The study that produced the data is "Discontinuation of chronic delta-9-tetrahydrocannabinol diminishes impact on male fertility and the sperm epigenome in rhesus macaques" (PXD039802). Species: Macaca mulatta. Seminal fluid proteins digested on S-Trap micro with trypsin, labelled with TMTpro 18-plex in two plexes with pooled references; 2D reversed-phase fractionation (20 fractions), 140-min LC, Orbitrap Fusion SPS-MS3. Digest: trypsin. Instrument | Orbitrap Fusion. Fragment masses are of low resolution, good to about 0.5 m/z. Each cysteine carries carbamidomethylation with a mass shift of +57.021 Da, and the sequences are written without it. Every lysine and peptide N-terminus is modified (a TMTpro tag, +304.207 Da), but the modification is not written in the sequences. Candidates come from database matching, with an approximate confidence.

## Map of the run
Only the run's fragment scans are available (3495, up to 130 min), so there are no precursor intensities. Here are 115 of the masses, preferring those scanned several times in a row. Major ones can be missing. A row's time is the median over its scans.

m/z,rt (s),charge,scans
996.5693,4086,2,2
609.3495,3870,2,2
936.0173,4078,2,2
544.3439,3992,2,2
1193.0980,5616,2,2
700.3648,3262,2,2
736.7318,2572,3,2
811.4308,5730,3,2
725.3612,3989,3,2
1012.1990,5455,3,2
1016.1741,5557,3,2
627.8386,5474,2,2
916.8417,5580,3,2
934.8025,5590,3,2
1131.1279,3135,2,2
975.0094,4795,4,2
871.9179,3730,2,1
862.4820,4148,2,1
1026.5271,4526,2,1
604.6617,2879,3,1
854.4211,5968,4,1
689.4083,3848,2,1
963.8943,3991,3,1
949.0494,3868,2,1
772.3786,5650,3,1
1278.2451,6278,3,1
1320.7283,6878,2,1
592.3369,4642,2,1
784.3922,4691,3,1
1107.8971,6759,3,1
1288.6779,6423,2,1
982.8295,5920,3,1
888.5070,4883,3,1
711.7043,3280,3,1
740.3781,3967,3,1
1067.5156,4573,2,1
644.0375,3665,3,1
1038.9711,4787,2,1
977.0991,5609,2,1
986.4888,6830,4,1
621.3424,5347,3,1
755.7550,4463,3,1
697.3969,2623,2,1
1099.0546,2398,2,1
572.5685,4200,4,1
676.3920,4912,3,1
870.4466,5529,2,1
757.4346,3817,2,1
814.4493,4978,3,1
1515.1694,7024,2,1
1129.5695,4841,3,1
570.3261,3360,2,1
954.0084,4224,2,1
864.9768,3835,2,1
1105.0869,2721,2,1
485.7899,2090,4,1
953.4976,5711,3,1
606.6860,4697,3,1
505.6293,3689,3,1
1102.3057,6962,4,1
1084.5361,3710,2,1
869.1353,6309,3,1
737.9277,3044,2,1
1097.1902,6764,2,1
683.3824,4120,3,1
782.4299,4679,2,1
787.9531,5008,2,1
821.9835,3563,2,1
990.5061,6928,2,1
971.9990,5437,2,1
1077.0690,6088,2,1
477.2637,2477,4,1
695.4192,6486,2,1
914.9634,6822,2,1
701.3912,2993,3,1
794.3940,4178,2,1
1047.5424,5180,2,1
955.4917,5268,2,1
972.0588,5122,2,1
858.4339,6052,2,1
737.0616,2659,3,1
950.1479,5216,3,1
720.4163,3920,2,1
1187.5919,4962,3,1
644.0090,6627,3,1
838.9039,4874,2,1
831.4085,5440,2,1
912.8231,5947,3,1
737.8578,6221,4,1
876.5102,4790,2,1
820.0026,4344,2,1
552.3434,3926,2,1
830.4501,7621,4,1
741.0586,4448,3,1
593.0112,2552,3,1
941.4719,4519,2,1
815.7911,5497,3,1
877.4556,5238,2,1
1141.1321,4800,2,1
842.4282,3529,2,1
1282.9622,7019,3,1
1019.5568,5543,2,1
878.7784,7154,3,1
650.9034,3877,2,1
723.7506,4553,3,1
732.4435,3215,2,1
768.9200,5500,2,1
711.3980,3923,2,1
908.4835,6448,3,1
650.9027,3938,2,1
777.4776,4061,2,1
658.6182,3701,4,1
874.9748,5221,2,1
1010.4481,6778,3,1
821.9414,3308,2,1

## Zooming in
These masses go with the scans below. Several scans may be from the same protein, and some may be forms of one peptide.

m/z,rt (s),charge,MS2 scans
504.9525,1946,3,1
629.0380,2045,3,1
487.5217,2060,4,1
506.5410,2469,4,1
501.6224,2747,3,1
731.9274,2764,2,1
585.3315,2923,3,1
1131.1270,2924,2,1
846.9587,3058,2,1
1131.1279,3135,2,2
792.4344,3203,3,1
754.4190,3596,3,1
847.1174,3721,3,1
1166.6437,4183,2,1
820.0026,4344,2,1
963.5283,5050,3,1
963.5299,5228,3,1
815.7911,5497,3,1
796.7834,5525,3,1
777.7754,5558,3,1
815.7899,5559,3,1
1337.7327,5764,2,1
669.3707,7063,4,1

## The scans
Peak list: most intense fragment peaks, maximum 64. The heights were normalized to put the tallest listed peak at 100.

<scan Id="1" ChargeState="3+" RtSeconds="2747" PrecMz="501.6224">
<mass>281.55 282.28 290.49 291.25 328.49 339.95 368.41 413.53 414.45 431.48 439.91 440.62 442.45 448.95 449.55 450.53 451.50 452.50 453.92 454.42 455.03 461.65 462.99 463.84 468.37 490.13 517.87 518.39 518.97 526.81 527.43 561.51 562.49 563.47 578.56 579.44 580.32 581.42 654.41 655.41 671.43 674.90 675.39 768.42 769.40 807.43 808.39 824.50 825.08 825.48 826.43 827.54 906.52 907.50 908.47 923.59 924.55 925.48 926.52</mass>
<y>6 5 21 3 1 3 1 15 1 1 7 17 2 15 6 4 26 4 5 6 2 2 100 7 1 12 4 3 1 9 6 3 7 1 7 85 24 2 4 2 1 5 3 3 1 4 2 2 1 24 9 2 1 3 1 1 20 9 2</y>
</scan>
Ions assigned:
y1 +K	451.50
y2 +Q	579.44
y2 2+	290.49
y3 2+ +V	339.95
y6 2+ +ENG	490.13
b3 +YGE	654.41
b4 +N	768.42
b5 +G	825.48
b5 2+	413.53
b6 +V	924.55
b6 2+	462.99
b7 2+ +Q	526.81
y2-H2O	561.51
y2-NH3	562.49
b5-H2O	807.43
y1 isotope	452.50
y2-NH3 isotope	563.47
y2 isotope	580.32
b3 isotope	655.41
b4 isotope	769.40
b5-H2O isotope	808.39
b5 isotope	826.43
b6 isotope	925.48
Sequence: YGENGVQK (confidence 99%)
Source protein: Semenogelin II (A0A5F8AN13)

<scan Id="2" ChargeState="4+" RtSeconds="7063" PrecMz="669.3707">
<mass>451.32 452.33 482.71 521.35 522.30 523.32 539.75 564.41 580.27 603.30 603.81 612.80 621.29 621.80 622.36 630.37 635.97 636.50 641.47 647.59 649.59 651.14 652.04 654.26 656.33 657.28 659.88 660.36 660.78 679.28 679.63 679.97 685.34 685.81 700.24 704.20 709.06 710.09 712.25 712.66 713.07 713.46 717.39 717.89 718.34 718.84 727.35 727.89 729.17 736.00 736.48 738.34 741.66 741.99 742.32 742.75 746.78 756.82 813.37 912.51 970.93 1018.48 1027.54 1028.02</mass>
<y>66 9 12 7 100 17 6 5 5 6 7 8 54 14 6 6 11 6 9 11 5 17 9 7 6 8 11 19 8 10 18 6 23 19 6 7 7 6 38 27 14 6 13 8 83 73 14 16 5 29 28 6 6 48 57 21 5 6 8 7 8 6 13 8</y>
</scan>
Ions assigned:
y1 +K	451.32
y2 +A	522.30
y10 2+	717.89
b11 2+	727.35
b16 2+	1027.54
b4-H2O	630.37
y3 or b9 2+	621.29
b11-H2O 2+ or b5-NH3	718.34
b15 2+ or y14 2+	970.93
y1 isotope	452.33
y2 isotope	523.32
Sequence: TQGGSQTNYVLQTEELVAK (confidence 90%)
Source protein: Semenogelin II (A0A5F8AN13)

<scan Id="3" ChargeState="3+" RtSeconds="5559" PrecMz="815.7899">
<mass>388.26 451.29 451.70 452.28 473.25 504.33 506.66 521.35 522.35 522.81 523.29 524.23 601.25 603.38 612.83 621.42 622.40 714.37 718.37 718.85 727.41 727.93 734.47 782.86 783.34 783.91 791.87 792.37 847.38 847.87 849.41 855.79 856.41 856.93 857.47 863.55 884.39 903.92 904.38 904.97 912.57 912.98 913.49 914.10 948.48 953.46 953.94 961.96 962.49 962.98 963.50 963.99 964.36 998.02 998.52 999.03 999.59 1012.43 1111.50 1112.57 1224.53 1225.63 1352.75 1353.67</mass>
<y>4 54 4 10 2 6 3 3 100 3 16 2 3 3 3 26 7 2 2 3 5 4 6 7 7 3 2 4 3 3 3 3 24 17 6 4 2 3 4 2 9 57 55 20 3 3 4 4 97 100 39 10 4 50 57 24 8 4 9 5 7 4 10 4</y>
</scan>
Against scan 2, the neutral mass is about 229.11 Da lighter. The peaks in common include that scan's y1 and y2. Moved by the same mass, divided by the ion's charge: that scan's b11 2+ to 612.83 (b9 2+ here), b16 2+ to 912.98 (b14 2+ here).
Ions assigned:
y1 +K	451.29
y2 +A	522.35
y3 +V	621.42
y4 +L	734.47
y5 +E	863.55
b6	849.41
b7 +Y	1012.43
b8 +V	1111.50
b9 2+ +L	612.83
b10 +Q	1352.75
b11 2+ +T	727.41
b12 2+ +E	791.87
b13 2+ +E	856.93
b14 2+ +L	912.98
b15 2+ +V	962.98
b16 2+ +A	998.52
y2-H2O	504.33
y3-H2O	603.38
b12-H2O 2+	782.86
b14-H2O 2+	903.92
b15-H2O 2+	953.46
y3 isotope	622.40
b8 isotope	1112.57
b10 isotope	1353.67
Sequence: GGSQTNYVLQTEELVAK (confidence 99%)
Source protein: Semenogelin II (A0A5F8AN13)

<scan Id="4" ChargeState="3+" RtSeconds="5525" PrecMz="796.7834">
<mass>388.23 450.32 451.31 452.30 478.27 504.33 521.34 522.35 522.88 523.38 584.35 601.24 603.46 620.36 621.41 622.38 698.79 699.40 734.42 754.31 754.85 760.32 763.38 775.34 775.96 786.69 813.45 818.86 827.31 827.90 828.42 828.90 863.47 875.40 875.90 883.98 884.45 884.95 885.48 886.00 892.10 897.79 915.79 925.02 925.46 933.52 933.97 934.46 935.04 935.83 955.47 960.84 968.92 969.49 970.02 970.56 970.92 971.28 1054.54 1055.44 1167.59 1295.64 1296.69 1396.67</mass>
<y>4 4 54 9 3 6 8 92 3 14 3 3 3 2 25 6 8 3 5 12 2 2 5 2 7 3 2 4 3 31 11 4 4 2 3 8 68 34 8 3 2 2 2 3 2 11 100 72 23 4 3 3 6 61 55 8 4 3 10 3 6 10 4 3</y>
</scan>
Against scan 3, the neutral mass is about 57.02 Da lighter. Shared peaks include that scan's y1, y2, y3, y4 and y5. Moved by the same mass, divided by the ion's charge: scan 3's b7 to 955.47 (b6 here), b8 to 1054.54 (b7 here), b9 2+ to 584.35 (b8 2+ here), b10 to 1295.64 (b9 here), b12 2+ to 763.38 (b11 2+ here).
Ions assigned:
y1 +K	451.31
y2 +A	522.35
y3 +V	621.41
y4 +L	734.42
y5 +E	863.47
b6	955.47
b7 +V	1054.54
b8 +L	1167.59
b8 2+	584.35
b9 +Q	1295.64
b10 +T	1396.67
b11 2+ +E	763.38
b12 2+ +E	827.90
b13 2+ +L	884.45
b14 2+ +V	933.97
b15 2+ +A	969.49
y2-H2O	504.33
b5-NH3	775.34
b11-H2O 2+	754.31
b12-H2O 2+	818.86
b13-H2O 2+	875.40
b14-H2O 2+	925.02
y1 isotope	452.30
y3 isotope	622.38
b7 isotope	1055.44
b9 isotope	1296.69
Sequence: GSQTNYVLQTEELVAK (confidence 99%)
Source protein: Semenogelin II (A0A5F8AN13)

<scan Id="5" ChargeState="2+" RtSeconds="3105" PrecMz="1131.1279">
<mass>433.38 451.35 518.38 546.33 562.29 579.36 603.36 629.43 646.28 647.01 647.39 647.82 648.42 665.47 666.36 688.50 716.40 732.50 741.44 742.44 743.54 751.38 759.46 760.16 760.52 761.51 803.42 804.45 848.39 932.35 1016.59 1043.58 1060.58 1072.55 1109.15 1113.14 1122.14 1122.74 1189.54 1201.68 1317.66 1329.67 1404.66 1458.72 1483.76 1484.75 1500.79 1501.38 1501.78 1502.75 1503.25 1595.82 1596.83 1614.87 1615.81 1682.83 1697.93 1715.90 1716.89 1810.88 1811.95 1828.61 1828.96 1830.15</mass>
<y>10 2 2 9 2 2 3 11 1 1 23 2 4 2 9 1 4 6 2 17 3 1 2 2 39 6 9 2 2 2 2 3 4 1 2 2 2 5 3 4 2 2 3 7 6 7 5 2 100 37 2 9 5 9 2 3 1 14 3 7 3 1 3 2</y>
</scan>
Ions assigned:
y1 +K	451.35
y2 +Q	579.36
y3 +S	666.36
y4 +H	803.42
y6 +QE	1060.58
y7 +E	1189.54
y9 +SQ	1404.66
y10 +P	1501.78
y11 +I	1614.87
y12 +T	1715.90
y13 +I	1828.96
b2 +QI	546.33
b3 +T	647.39
b4 +I	760.52
b8	1201.68
b10 +QE	1458.72
b11 +H	1595.82
b12 +S	1682.83
b13 +Q	1810.88
y6-NH3	1043.58
y10-H2O	1483.76
y10-NH3	1484.75
b3-H2O	629.43
b4-H2O	742.44
a2	518.38
a4	732.50
b1 or y1-H2O	433.38
b4 isotope	761.51
y4 isotope	804.45
y10 isotope	1502.75
y11 isotope	1615.81
y12 isotope	1716.89
y13 isotope	1830.15
Sequence: QITIPSQEQEHSQK (confidence 99%)
Source protein: Semenogelin II (A0A5F8AN13)

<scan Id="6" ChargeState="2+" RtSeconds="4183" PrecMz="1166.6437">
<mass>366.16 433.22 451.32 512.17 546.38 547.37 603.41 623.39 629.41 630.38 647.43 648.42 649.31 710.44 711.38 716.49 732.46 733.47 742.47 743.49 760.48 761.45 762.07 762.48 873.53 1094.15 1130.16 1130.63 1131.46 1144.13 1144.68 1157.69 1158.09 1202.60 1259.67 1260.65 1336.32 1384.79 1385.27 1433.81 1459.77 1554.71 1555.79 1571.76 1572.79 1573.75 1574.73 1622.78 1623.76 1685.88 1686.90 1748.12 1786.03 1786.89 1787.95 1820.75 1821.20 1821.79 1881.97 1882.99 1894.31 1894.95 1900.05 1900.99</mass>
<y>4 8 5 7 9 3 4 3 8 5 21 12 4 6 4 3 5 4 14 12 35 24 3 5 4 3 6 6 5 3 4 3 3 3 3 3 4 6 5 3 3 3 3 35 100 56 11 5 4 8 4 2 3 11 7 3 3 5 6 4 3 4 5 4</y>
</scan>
Compared with scan 5, the neutral mass is about 71.03 Da heavier. The peaks in common include scan 5's b2, b3 and b4. Moved by the same mass: that scan's y7 to 1260.65 (y8 here), y10 to 1572.79 (y11 here), y11 to 1685.88 (y12 here), y12 to 1786.89 (y13 here), y13 to 1900.05 (y14 here).
Ions assigned:
y8	1260.65
y11 +PSQ	1572.79
y12 +I	1685.88
y13 +T	1786.89
y14 +I	1900.05
b1 +Q	433.22
b2 +I	546.38
b3 +T	647.43
b4 +I	760.48
y11-H2O	1554.71
y14-H2O	1881.97
b3-H2O	629.41
b4-H2O	742.47
a4	732.46
precursor-H2O 2+	1157.69
b2 isotope	547.37
y11 isotope	1573.75
y12 isotope	1686.90
y13 isotope	1787.95
y14 isotope	1900.99
Sequence: QITIPSQEQEHSQKA (confidence 90%)
Source protein: Semenogelin II (A0A5F8AN13)

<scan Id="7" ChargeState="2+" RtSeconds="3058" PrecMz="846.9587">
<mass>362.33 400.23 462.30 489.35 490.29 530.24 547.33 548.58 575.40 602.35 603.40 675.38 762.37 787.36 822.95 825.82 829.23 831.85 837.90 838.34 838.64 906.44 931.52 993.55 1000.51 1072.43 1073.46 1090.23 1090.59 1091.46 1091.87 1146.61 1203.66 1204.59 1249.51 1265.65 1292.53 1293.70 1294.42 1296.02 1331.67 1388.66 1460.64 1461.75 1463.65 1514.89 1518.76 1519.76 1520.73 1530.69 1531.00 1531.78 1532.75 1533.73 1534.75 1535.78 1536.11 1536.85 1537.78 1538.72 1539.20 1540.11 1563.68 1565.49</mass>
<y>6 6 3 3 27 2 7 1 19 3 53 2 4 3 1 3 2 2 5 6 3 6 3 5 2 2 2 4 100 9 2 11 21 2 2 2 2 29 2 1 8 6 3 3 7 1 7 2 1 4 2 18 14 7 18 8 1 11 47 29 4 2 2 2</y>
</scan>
Ions assigned:
y3 +PQR	400.23
y4 +F	547.33
y5 +Q	675.38
y6 +S	762.37
y8 +GS	906.44
y9 +S	993.55
y10 +P	1090.59
y11 +L	1203.66
y11 2+	602.35
y12 +Q	1331.67
b1 +G	362.33
b2 +Q	490.29
b3 +L	603.40
b5 +PS	787.36
b7 +GS	931.52
b9 +SQ	1146.61
b10 +F	1293.70
b12 +PQ	1518.76
y4-NH3	530.24
b8-H2O	1000.51
a2	462.30
a3	575.40
a10	1265.65
y10 isotope	1091.46
y11 isotope	1204.59
b12 isotope	1519.76
Sequence: GQLPSGSSQFPQR (confidence 99%)
Source protein: Semenogelin II (A0A5F8AN13)

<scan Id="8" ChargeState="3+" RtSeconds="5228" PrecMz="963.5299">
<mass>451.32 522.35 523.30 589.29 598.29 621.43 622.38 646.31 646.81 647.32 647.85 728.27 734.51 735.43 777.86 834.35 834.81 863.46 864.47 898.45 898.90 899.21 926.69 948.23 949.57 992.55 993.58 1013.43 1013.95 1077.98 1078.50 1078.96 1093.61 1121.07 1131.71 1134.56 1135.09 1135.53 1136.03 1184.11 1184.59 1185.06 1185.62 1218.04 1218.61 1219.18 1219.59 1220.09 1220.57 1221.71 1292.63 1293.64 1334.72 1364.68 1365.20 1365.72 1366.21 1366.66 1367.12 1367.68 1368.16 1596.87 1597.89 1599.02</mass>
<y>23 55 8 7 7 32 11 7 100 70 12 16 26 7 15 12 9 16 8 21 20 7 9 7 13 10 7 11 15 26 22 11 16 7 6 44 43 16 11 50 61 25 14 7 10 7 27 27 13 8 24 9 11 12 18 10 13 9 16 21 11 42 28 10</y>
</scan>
Against scan 2, the neutral mass is about 214.11 Da heavier. Shared peaks include scan 2's y1 and y2. Moved by the same mass, divided by the ion's charge: scan 2's b11 2+ to 834.35 (b13 2+ here), b16 2+ to 1134.56 (b18 2+ here).
Ions assigned:
y1 +K	451.32
y2 +A	522.35
y3 +V	621.43
y4 +L	734.51
y5 +E	863.46
y6 +E	992.55
y7 +T	1093.61
y8 +Q	1221.71
y9 +L	1334.72
y11 +YV	1596.87
b9 2+	589.29
b10 +N(+0.98)	1292.63
b10 2+	646.81
b11 2+ +Y	728.27
b12 2+ +V	777.86
b13 2+ +L	834.35
b14 2+ +Q	898.90
b16 2+ +TE	1013.43
b17 2+ +E	1077.98
b18 2+ +L	1134.56
b19 2+ +V	1184.59
b20 2+ +A	1220.09
y2 isotope	523.30
y3 isotope	622.38
y4 isotope	735.43
y5 isotope	864.47
y6 isotope	993.58
b10 isotope	1293.64
y11 isotope	1597.89
Sequence: GRTQGGSQTN(+0.98)YVLQTEELVAK (confidence 95%)
Source protein: Semenogelin II (A0A5F8AN13)

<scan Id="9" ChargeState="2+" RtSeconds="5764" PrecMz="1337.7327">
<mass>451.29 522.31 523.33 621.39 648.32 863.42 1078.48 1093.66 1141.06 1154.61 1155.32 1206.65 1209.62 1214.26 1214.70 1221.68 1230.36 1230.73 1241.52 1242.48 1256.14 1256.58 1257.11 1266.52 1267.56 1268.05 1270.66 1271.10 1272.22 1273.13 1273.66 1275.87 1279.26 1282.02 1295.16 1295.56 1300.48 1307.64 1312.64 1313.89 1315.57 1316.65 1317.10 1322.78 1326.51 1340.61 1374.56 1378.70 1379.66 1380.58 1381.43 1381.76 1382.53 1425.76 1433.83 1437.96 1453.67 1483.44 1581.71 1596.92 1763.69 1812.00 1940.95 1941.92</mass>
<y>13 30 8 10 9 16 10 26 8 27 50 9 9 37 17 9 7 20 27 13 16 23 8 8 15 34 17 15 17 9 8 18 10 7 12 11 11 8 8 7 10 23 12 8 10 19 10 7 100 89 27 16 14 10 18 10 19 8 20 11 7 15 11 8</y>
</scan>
Compared with scan 3, this peptide measures about 229.10 Da heavier. The peaks in common include scan 3's y1, y2 and y3. Moved by the same mass: scan 3's b6 to 1078.48 (b8 here), b7 to 1241.52 (b9 here), b8 to 1340.61 (b10 here), b10 to 1581.71 (b12 here).
Ions assigned:
y1 +K	451.29
y2 +A	522.31
y3 +V	621.39
y7	1093.66
y8 +Q	1221.68
y10 +VL	1433.83
y11 +Y	1596.92
y13 +TN	1812.00
b4	648.32
b8	1078.48
b9 +Y	1241.52
b10 +V	1340.61
b11 +L	1453.67
b12 +Q	1581.71
b15 +TEE	1940.95
y9-H2O	1316.65
a10	1312.64
b6 or y5	863.42
y2 isotope	523.33
b9 isotope	1242.48
b15 isotope	1941.92
Sequence: TQGGSQTNYVLQTEELVAK (confidence 99%)
Source protein: Semenogelin II (A0A5F8AN13)

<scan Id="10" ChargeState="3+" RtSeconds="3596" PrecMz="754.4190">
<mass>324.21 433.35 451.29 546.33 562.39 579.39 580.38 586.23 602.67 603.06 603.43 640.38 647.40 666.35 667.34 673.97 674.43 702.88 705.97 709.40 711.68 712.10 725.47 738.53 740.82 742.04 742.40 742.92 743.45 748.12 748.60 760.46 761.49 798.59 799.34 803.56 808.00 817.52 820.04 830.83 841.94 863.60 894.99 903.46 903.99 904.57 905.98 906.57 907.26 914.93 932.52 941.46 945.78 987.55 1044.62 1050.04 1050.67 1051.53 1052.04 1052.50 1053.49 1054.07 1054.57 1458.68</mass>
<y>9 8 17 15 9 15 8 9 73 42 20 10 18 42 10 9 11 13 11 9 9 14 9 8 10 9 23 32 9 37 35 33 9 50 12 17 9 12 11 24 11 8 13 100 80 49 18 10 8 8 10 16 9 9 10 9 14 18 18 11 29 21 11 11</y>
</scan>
Same neutral mass as scan 5, at another charge, but 8 min later. The peaks in common include scan 5's b2, b3, b4, b10, y1, y2, y3 and y4.
Ions assigned:
y1 +K	451.29
y2 +Q	579.39
y3 +S	666.35
y4 +H	803.56
y5 +E	932.52
y9 2+	702.88
y11 2+ +IP	808.00
y13 2+ +IT	914.93
b2 +QI	546.33
b3 +T	647.40
b4 +I	760.46
b10	1458.68
b11 2+ +H	798.59
b12 2+ +S	841.94
b1 or y1-H2O	433.35
y10-H2O 2+ or b4-H2O	742.40
b13 2+ or y13-H2O 2+	905.98
precursor-H2O 3+	748.60
y3 isotope	667.34
b4 isotope	761.49
Sequence: QITIPSQEQEHSQK (confidence 99%)
Source protein: Semenogelin II (A0A5F8AN13)

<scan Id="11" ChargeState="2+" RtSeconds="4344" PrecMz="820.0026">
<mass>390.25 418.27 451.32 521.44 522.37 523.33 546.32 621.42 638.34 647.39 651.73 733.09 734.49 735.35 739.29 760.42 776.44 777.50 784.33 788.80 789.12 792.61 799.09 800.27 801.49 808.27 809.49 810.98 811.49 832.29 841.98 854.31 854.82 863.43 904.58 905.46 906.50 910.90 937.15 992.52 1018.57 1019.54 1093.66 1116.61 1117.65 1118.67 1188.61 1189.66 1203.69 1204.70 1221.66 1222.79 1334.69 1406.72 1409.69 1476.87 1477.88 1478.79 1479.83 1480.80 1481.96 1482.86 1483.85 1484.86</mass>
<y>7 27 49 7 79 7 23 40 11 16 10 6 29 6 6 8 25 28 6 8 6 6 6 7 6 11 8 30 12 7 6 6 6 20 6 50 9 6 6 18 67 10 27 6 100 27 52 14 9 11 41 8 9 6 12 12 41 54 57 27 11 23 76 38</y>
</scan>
Compared with scan 4, the neutral mass is about 749.34 Da lighter. The peaks in common include scan 4's y1, y2, y3, y4 and y5. Shifted by that mass: scan 4's b8 to 418.27 (b1 here), b9 to 546.32 (b2 here), b10 to 647.39 (b3 here).
Ions assigned:
y1 +K	451.32
y2 +A	522.37
y3 +V	621.42
y4 +L	734.49
y5 +E	863.43
y6 +E	992.52
y7 +T	1093.66
y8 +Q	1221.66
b1 +L	418.27
b2 +Q	546.32
b3 +T	647.39
b4 +E	776.44
b5 +E	905.46
b6 +L	1018.57
b7 +V	1117.65
b8 +A	1188.61
y8-H2O	1203.69
y8-NH3	1204.70
a1	390.25
precursor-H2O 2+	810.98
y2 isotope	523.33
y4 isotope	735.35
b5 isotope	906.50
b6 isotope	1019.54
b7 isotope	1118.67
b8 isotope	1189.66
y8 isotope	1222.79
Sequence: LQTEELVAK (confidence 99%)
Source protein: Semenogelin II (A0A5F8AN13)

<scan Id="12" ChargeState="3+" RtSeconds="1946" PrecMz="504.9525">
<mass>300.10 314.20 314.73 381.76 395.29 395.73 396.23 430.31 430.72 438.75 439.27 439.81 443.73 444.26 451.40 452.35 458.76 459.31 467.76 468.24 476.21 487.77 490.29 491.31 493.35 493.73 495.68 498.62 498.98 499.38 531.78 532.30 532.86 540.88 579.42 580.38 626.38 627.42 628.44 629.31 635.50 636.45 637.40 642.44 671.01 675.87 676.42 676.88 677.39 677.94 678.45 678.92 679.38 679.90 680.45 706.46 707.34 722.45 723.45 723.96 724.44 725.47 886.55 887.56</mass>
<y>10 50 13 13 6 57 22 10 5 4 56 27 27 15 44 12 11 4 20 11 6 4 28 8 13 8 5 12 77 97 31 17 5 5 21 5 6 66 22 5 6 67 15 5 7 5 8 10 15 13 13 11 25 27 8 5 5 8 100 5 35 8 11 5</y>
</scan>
Ions assigned:
y1 +K	451.40
y2 +Q	579.42
y3 +G	636.45
y4 +S	723.45
y5 +Y	886.55
y5 2+	443.73
b2 +GQ	490.29
b3 +H	627.42
b3 2+	314.20
b4 2+ +Y	395.73
b5 2+ +S	439.27
b6 2+ +G	467.76
b7 2+ +Q	531.78
y4-NH3	706.46
b5-H2O 2+	430.31
b6-H2O 2+	458.76
precursor-H2O 3+	499.38
y1 isotope	452.35
b2 isotope	491.31
y2 isotope	580.38
b3 isotope	628.44
y3 isotope	637.40
y5 isotope	887.56
Sequence: GQHYSGQK (confidence 99%)
Source protein: Semenogelin II (A0A5F8AN13)

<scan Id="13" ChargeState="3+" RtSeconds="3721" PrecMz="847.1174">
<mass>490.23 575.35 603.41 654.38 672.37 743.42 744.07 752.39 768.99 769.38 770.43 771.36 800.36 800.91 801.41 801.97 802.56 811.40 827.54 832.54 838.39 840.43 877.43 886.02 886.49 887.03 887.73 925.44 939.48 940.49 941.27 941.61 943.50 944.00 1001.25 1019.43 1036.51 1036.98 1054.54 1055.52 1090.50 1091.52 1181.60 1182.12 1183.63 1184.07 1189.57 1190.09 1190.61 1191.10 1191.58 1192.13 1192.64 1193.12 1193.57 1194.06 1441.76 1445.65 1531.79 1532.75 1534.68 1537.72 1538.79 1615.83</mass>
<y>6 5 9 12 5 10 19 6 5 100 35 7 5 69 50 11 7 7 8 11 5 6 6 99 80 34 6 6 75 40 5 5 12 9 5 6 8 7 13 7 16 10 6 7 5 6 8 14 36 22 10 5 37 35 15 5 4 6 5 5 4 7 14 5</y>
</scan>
Ions assigned:
y7	840.43
y8 +V	939.48
y9 +D	1054.54
y10 2+ +K	744.07
y13 2+ +GVQ	886.02
y14 2+ +N(+0.98)	943.50
b3 +YGE	654.38
b4 +N(+0.98)	769.38
b6 +GV	925.44
b8 2+ +QK	743.42
b9 2+ +D	800.91
b4-NH3	752.39
b4 isotope	770.43
y8 isotope	940.49
y9 isotope	1055.52
Sequence: YGEN(+0.98)GVQKDVSQSSIYR (confidence 99%)
Source protein: Semenogelin II (A0A5F8AN13)

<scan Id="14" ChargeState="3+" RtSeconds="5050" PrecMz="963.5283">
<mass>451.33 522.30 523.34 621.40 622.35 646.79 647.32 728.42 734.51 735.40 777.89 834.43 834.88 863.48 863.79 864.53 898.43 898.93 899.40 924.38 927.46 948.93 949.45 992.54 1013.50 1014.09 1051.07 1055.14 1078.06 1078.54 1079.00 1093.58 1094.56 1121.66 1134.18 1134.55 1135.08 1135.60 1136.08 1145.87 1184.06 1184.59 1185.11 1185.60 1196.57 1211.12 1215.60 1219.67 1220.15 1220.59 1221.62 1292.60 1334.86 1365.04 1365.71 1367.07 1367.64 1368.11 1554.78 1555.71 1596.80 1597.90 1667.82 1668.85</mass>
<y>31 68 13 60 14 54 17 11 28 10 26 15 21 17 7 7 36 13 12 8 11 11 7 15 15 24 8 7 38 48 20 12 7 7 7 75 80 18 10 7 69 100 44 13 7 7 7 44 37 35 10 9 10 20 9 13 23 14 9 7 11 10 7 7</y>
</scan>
Same precursor as scan 8, but 3 min earlier. A modification may sit on another residue here, which would move the fragments between the two sites. The peaks in common include scan 8's y2, y3, y4, y5, y6, y7, y9 and y11.
Ions assigned:
y1 +K	451.33
y2 +A	522.30
y3 +V	621.40
y4 +L	734.51
y5 +E	863.48
y6 +E	992.54
y7 +T	1093.58
y9 +LQ	1334.86
y11 +YV	1596.80
y15 2+	1014.09
b7	949.45
b10 +QTN	1292.60
b10 2+	646.79
b11 2+ +Y	728.42
b12 +V	1554.78
b12 2+	777.89
b13 +L	1667.82
b13 2+	834.88
b14 2+ +Q	898.43
b15 2+ +T	948.93
b16 2+ +E	1013.50
b17 2+ +E	1078.06
b18 2+ +L	1134.55
b19 2+ +V	1184.59
b20 2+ +A	1219.67
y2 isotope	523.34
y3 isotope	622.35
y4 isotope	735.40
y7 isotope	1094.56
b12 isotope	1555.71
y11 isotope	1597.90
b13 isotope	1668.85
Sequence: GR(+0.98)TQGGSQTNYVLQTEELVAK (confidence 60%); else GRTQ(+0.98)GGSQTNYVLQTEELVAK (confidence 20%)
These differ only in where the modification sits.
Source protein: Semenogelin II (A0A5F8AN13), if the peptide is right

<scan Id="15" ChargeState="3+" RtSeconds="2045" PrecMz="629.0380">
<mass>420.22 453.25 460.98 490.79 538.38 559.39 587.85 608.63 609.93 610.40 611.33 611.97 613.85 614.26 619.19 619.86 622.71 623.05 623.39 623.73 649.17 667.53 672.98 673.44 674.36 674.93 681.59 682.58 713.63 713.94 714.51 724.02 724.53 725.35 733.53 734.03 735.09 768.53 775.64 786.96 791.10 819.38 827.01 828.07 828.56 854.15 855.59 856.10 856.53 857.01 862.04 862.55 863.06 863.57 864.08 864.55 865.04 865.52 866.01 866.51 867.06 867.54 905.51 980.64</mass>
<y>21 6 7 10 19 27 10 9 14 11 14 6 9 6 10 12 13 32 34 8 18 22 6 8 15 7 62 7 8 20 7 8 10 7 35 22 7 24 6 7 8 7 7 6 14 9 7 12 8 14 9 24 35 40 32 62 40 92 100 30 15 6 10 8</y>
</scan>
Ions assigned:
y2 +SK	538.38
y3 +E	667.53
y4 +T	768.53
y5 +H	905.51
y5 2+	453.25
y7 2+ +KQ	733.53
b1 +D	420.22
b3 +KQ	980.64
b4 2+ +H	559.39
b5 2+ +T	609.93
b6 2+ +E	674.36
precursor-H2O 3+	623.39
Sequence: DKQHTESK (confidence 98%)
Source protein: Semenogelin II (A0A5F8AN13)

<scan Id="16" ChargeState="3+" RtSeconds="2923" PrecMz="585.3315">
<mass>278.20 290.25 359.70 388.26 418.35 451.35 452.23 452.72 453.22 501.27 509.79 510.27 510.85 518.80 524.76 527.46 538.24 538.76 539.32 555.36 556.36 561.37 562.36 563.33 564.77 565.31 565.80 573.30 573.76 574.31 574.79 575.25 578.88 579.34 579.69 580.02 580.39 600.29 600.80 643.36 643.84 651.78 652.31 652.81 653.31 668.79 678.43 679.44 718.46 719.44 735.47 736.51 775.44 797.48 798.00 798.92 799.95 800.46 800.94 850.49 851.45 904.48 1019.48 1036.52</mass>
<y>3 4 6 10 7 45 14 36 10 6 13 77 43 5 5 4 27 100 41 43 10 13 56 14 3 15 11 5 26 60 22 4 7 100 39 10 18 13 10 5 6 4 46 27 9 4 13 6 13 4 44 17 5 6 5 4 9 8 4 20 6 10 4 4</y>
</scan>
Relative to scan 1, the neutral mass is about 251.13 Da heavier. Recurring here: scan 1's y1, y2 and y2 2+. Shifted by that mass, divided by the ion's charge: that scan's b4 to 1019.48 (b6 here), b5 2+ to 538.76 (b7 2+ here), b7 2+ to 652.31 (b9 2+ here).
Ions assigned:
y1 +K	451.35
y2 +Q	579.34
y2 2+	290.25
y3 +V	678.43
y4 +G	735.47
y5 +N(+0.98)	850.49
y7 +GE	1036.52
y7 2+	518.80
y8 2+ +Y	600.29
y9 2+ +H	668.79
b1 +L	418.35
b2 +H	555.36
b2 2+	278.20
b3 +Y	718.46
b3 2+	359.70
b4 +G	775.44
b4 2+	388.26
b5 +E	904.48
b5 2+	452.72
b6 +N(+0.98)	1019.48
b6 2+	510.27
b7 2+ +G	538.76
b9 2+ +VQ	652.31
y2-H2O	561.37
y2-NH3	562.36
b6-H2O 2+	501.27
b9-H2O 2+	643.36
a2	527.46
y1 isotope	452.23
b2 isotope	556.36
y2-NH3 isotope	563.33
y3 isotope	679.44
b3 isotope	719.44
y4 isotope	736.51
y5 isotope	851.45
Sequence: LHYGEN(+0.98)GVQK (confidence 98%)
Source protein: Semenogelin II (A0A5F8AN13)

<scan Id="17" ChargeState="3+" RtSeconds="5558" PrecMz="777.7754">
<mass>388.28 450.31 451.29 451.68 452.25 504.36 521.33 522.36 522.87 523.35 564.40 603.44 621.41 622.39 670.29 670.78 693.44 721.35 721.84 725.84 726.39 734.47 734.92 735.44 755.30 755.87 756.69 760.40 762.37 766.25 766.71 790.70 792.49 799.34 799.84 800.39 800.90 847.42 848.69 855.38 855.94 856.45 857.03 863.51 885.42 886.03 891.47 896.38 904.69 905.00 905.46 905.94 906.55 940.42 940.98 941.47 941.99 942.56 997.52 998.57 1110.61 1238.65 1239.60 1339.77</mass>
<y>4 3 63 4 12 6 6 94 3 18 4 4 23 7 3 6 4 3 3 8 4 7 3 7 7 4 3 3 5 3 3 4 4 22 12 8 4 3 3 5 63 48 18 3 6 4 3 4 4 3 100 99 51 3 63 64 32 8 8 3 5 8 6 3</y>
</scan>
Against scan 4, the neutral mass is about 57.02 Da lighter. Shared peaks include scan 4's y1, y2, y3, y4 and y5. Moved by the same mass, divided by the ion's charge: that scan's b7 to 997.52 (b6 here), b8 to 1110.61 (b7 here), b9 to 1238.65 (b8 here), b10 to 1339.77 (b9 here), b11 2+ to 734.92 (b10 2+ here).
Ions assigned:
y1 +K	451.29
y2 +A	522.36
y3 +V	621.41
y4 +L	734.47
y5 +E	863.51
b4	735.44
b6 +YV	997.52
b7 +L	1110.61
b8 +Q	1238.65
b9 +T	1339.77
b10 2+ +E	734.92
b11 2+ +E	799.84
b13 2+ +LV	905.46
b14 2+ +A	941.47
y2-H2O	504.36
y12 2+ or b12 2+	855.94
y3 isotope	622.39
b6 isotope	998.57
b8 isotope	1239.60
Sequence: SQTNYVLQTEELVAK (confidence 99%)
Source protein: Semenogelin II (A0A5F8AN13)

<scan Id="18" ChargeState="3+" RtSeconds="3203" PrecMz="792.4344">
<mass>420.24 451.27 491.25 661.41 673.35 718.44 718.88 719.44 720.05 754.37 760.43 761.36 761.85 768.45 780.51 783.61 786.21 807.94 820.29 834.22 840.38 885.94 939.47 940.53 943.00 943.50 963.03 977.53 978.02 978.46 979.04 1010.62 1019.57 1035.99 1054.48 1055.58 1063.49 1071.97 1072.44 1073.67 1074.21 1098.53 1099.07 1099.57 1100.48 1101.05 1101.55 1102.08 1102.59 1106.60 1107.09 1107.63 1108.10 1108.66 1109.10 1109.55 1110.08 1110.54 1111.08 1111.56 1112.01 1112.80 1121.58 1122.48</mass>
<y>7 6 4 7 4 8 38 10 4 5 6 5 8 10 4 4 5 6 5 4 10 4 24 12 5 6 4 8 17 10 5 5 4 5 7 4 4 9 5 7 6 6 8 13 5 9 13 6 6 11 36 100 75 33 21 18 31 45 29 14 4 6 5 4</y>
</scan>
Relative to scan 13, this peptide measures about 164.05 Da lighter. The peaks in common include scan 13's y7, y8, y9, y13 2+ and y14 2+. Shifted by that mass, divided by the ion's charge: that scan's b9 2+ to 718.88 (b8 2+ here).
Ions assigned:
y3 +IYR	451.27
y7	840.38
y8 +V	939.47
y9 +D	1054.48
y11 2+ +QK	807.94
y13 2+ +GV	885.94
y14 2+ +N	943.00
b2 +GE	491.25
b8 2+	718.88
b9 2+ +V	768.45
b13 2+	963.03
b14 2+ +I	1019.57
b15 2+ +Y	1101.55
y8 isotope	940.53
y9 isotope	1055.58
Sequence: GENGVQKDVSQSSIYR (confidence 90%)
Source protein: Semenogelin II (A0A5F8AN13)

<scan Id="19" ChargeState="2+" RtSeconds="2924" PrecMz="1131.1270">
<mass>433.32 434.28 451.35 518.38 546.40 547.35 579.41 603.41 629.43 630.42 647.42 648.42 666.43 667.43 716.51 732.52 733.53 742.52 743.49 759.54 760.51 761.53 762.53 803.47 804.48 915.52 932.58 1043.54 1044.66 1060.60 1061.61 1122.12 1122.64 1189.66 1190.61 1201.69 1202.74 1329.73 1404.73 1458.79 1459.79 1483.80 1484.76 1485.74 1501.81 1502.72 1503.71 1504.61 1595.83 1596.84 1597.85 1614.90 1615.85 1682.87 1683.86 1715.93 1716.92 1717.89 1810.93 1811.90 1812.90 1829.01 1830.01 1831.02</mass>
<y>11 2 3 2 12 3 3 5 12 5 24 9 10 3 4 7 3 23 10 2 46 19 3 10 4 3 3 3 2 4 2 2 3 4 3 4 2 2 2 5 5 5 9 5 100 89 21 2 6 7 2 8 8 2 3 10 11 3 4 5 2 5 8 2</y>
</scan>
Same precursor as scan 5, but 3 min earlier. The peaks in common include that scan's y4, y6, y7, y9, y10, y11, y12 and y13.
Ions assigned:
y1 +K	451.35
y2 +Q	579.41
y3 +S	666.43
y4 +H	803.47
y5 +E	932.58
y6 +Q	1060.60
y7 +E	1189.66
y9 +SQ	1404.73
y10 +P	1501.81
y11 +I	1614.90
y12 +T	1715.93
y13 +I	1829.01
b1 +Q	433.32
b2 +I	546.40
b3 +T	647.42
b4 +I	760.51
b8	1201.69
b9 +Q	1329.73
b10 +E	1458.79
b11 +H	1595.83
b12 +S	1682.87
b13 +Q	1810.93
y5-NH3	915.52
y6-NH3	1043.54
y10-H2O	1483.80
y10-NH3	1484.76
y11-H2O	1596.84
y13-NH3	1811.90
b3-H2O	629.43
b4-H2O	742.52
a2	518.38
a4	732.52
b2 isotope	547.35
y3 isotope	667.43
b4 isotope	761.53
y4 isotope	804.48
y6 isotope	1061.61
y7 isotope	1190.61
b8 isotope	1202.74
b10 isotope	1459.79
y10-NH3 isotope	1485.74
y10 isotope	1502.72
y11 isotope	1615.85
y12 isotope	1716.92
y13-NH3 isotope	1812.90
Sequence: QITIPSQEQEHSQK (confidence 99%)
Source protein: Semenogelin II (A0A5F8AN13)

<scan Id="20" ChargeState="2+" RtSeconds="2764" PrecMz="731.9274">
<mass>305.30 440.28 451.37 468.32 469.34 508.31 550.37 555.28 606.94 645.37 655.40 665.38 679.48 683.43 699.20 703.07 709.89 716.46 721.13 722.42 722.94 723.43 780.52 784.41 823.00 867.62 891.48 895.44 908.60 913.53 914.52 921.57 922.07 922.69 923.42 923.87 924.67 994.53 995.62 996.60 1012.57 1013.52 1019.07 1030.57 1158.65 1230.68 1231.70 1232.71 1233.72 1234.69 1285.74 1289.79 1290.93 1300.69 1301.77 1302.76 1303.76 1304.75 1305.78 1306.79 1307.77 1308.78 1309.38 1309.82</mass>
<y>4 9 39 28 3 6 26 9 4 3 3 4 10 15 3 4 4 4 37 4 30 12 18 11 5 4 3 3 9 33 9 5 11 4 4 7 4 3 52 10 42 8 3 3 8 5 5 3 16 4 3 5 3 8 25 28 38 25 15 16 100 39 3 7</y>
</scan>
Ions assigned:
y1 +K	451.37
y2 +V	550.37
y3 +E	679.48
y4 +T	780.52
y5 +Q	908.60
y6 +S	995.62
b1 +Y	468.32
b2 +S	555.28
b3 +Q	683.43
b4 +T	784.41
b5 +E	913.53
b6 +V	1012.57
y5-NH3	891.48
b3-H2O	665.38
b5-H2O	895.44
b6-H2O	994.53
a1	440.28
a3	655.40
precursor-H2O 2+	722.94
b1 isotope	469.34
b5 isotope	914.52
y6 isotope	996.60
b6 isotope	1013.52
Sequence: YSQTEVK (confidence 99%)
Source protein: Semenogelin II (A0A5F8AN13)

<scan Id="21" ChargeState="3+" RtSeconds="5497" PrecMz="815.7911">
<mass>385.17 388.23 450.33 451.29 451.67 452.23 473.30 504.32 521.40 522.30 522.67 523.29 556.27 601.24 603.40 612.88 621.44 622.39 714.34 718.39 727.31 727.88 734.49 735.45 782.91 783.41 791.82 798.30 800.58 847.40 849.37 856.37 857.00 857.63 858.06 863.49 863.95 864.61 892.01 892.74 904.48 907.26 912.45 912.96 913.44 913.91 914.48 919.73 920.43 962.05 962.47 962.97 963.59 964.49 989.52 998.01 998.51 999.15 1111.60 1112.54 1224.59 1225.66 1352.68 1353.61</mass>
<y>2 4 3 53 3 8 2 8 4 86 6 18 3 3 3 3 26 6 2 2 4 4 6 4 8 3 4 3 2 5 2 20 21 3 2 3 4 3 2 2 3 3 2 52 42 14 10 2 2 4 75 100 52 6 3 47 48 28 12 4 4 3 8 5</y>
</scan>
Same precursor as scan 3. Recurring here: that scan's b14 2+, b15 2+, b16 2+, y1, y2, y3, y4 and y5.
Ions assigned:
y1 +K	451.29
y2 +A	522.30
y3 +V	621.44
y4 +L	734.49
y5 +E	863.49
b6	849.37
b8 +YV	1111.60
b8 2+	556.27
b9 +L	1224.59
b9 2+	612.88
b10 +Q	1352.68
b14 2+	912.96
b15 2+ +V	962.97
b16 2+ +A	998.51
y2-H2O	504.32
y3-H2O	603.40
b12-H2O 2+	782.91
b13 2+ or y12 2+	856.37
y3 isotope	622.39
b8 isotope	1112.54
b9 isotope	1225.66
b10 isotope	1353.61
Sequence: GGSQTNYVLQTEELVAK (confidence 99%)
Source protein: Semenogelin II (A0A5F8AN13)

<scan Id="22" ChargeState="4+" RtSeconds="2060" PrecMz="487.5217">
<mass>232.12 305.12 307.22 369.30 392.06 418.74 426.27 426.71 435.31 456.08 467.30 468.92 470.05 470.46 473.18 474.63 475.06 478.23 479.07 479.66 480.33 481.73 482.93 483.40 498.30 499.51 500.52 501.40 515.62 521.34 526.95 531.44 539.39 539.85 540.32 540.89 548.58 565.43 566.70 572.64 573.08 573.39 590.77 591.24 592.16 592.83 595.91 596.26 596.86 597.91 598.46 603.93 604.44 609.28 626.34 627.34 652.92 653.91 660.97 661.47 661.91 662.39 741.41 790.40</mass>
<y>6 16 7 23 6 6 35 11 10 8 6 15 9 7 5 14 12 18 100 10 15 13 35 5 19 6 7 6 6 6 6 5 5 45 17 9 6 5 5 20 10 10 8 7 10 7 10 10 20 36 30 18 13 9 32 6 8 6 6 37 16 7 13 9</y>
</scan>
Ions assigned:
y2 +GR	232.12
y3 +H	369.30
y4 +E	498.30
y5 +Q	626.34
y6 +D	741.41
y7 2+ +Q	435.31
b5 2+	603.93
b6 2+ +D	661.47
b8 2+ +QE	790.40
y4-H2O	480.33
b2 2+ or y7-H2O 2+	426.27
b4 2+ or y9-H2O 2+	539.85
y5 isotope	627.34
Sequence: KNLNQDQEHGR (confidence 99%)
Source protein: Semenogelin II (A0A5F8AN13)

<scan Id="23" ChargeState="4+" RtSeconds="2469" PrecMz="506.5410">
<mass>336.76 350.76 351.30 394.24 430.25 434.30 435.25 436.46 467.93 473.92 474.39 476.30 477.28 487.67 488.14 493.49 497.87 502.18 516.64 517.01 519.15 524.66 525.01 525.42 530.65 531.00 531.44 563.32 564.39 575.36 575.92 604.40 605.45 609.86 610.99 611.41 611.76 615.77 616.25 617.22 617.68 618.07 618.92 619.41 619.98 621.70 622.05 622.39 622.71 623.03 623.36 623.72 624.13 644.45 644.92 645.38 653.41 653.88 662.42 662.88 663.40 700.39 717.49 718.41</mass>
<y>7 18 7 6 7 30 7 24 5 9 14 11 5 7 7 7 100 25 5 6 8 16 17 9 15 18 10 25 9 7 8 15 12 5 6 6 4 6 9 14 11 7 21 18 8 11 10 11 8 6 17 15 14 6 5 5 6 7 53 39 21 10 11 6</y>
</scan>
Ions assigned:
y4	476.30
y5 +Q	604.40
y6 +L	717.49
y7 2+ +K	575.36
y8 2+ +S	618.92
y9 2+ +S	662.42
b1 +E	434.30
b2 +E	563.32
b3 +H	700.39
b1 isotope	435.25
b2 isotope	564.39
y6 isotope	718.41
Sequence: EEHSSKLQTSLR (confidence 99%)
Source protein: Semenogelin II (A0A5F8AN13)

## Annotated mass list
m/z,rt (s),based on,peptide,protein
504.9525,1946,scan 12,GQHYSGQK,Semenogelin II (A0A5F8AN13)
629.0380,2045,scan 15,DKQHTESK,Semenogelin II (A0A5F8AN13)
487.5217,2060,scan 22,KNLNQDQEHGR,Semenogelin II (A0A5F8AN13)
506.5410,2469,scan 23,EEHSSKLQTSLR,Semenogelin II (A0A5F8AN13)
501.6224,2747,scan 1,YGENGVQK,Semenogelin II (A0A5F8AN13)
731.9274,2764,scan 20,YSQTEVK,Semenogelin II (A0A5F8AN13)
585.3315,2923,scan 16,LHYGEN(+0.98)GVQK,Semenogelin II (A0A5F8AN13)
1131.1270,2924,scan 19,QITIPSQEQEHSQK,Semenogelin II (A0A5F8AN13)
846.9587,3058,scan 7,GQLPSGSSQFPQR,Semenogelin II (A0A5F8AN13)
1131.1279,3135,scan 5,QITIPSQEQEHSQK,Semenogelin II (A0A5F8AN13)
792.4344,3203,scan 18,GENGVQKDVSQSSIYR,Semenogelin II (A0A5F8AN13)
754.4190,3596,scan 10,QITIPSQEQEHSQK,Semenogelin II (A0A5F8AN13)
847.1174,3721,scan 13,YGEN(+0.98)GVQKDVSQSSIYR,Semenogelin II (A0A5F8AN13)
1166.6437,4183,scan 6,QITIPSQEQEHSQKA,Semenogelin II (A0A5F8AN13)
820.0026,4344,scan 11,LQTEELVAK,Semenogelin II (A0A5F8AN13)
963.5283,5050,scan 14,GR(+0.98)TQGGSQTNYVLQTEELVAK (uncertain),"Semenogelin II (A0A5F8AN13), if the peptide is right"
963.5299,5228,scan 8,GRTQGGSQTN(+0.98)YVLQTEELVAK,Semenogelin II (A0A5F8AN13)
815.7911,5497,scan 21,GGSQTNYVLQTEELVAK,Semenogelin II (A0A5F8AN13)
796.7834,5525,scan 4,GSQTNYVLQTEELVAK,Semenogelin II (A0A5F8AN13)
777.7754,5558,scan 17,SQTNYVLQTEELVAK,Semenogelin II (A0A5F8AN13)
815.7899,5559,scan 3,GGSQTNYVLQTEELVAK,Semenogelin II (A0A5F8AN13)
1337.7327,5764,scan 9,TQGGSQTNYVLQTEELVAK,Semenogelin II (A0A5F8AN13)
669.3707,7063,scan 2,TQGGSQTNYVLQTEELVAK,Semenogelin II (A0A5F8AN13)

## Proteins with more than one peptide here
- Scans 1, 2, 3, 4, 5, 6, 7, 8, 9, 10, 11, 12, 13, 15, 16, 17, 18, 19, 20, 21, 22 and 23: 18 peptides of Semenogelin II (A0A5F8AN13). These scans cover residues 24-36, 39-54, 178-198, 222-233, 265-275, 292-301, 309-315, 323-337 and 354-370 of its 756 residues. Scan 14 may belong here too.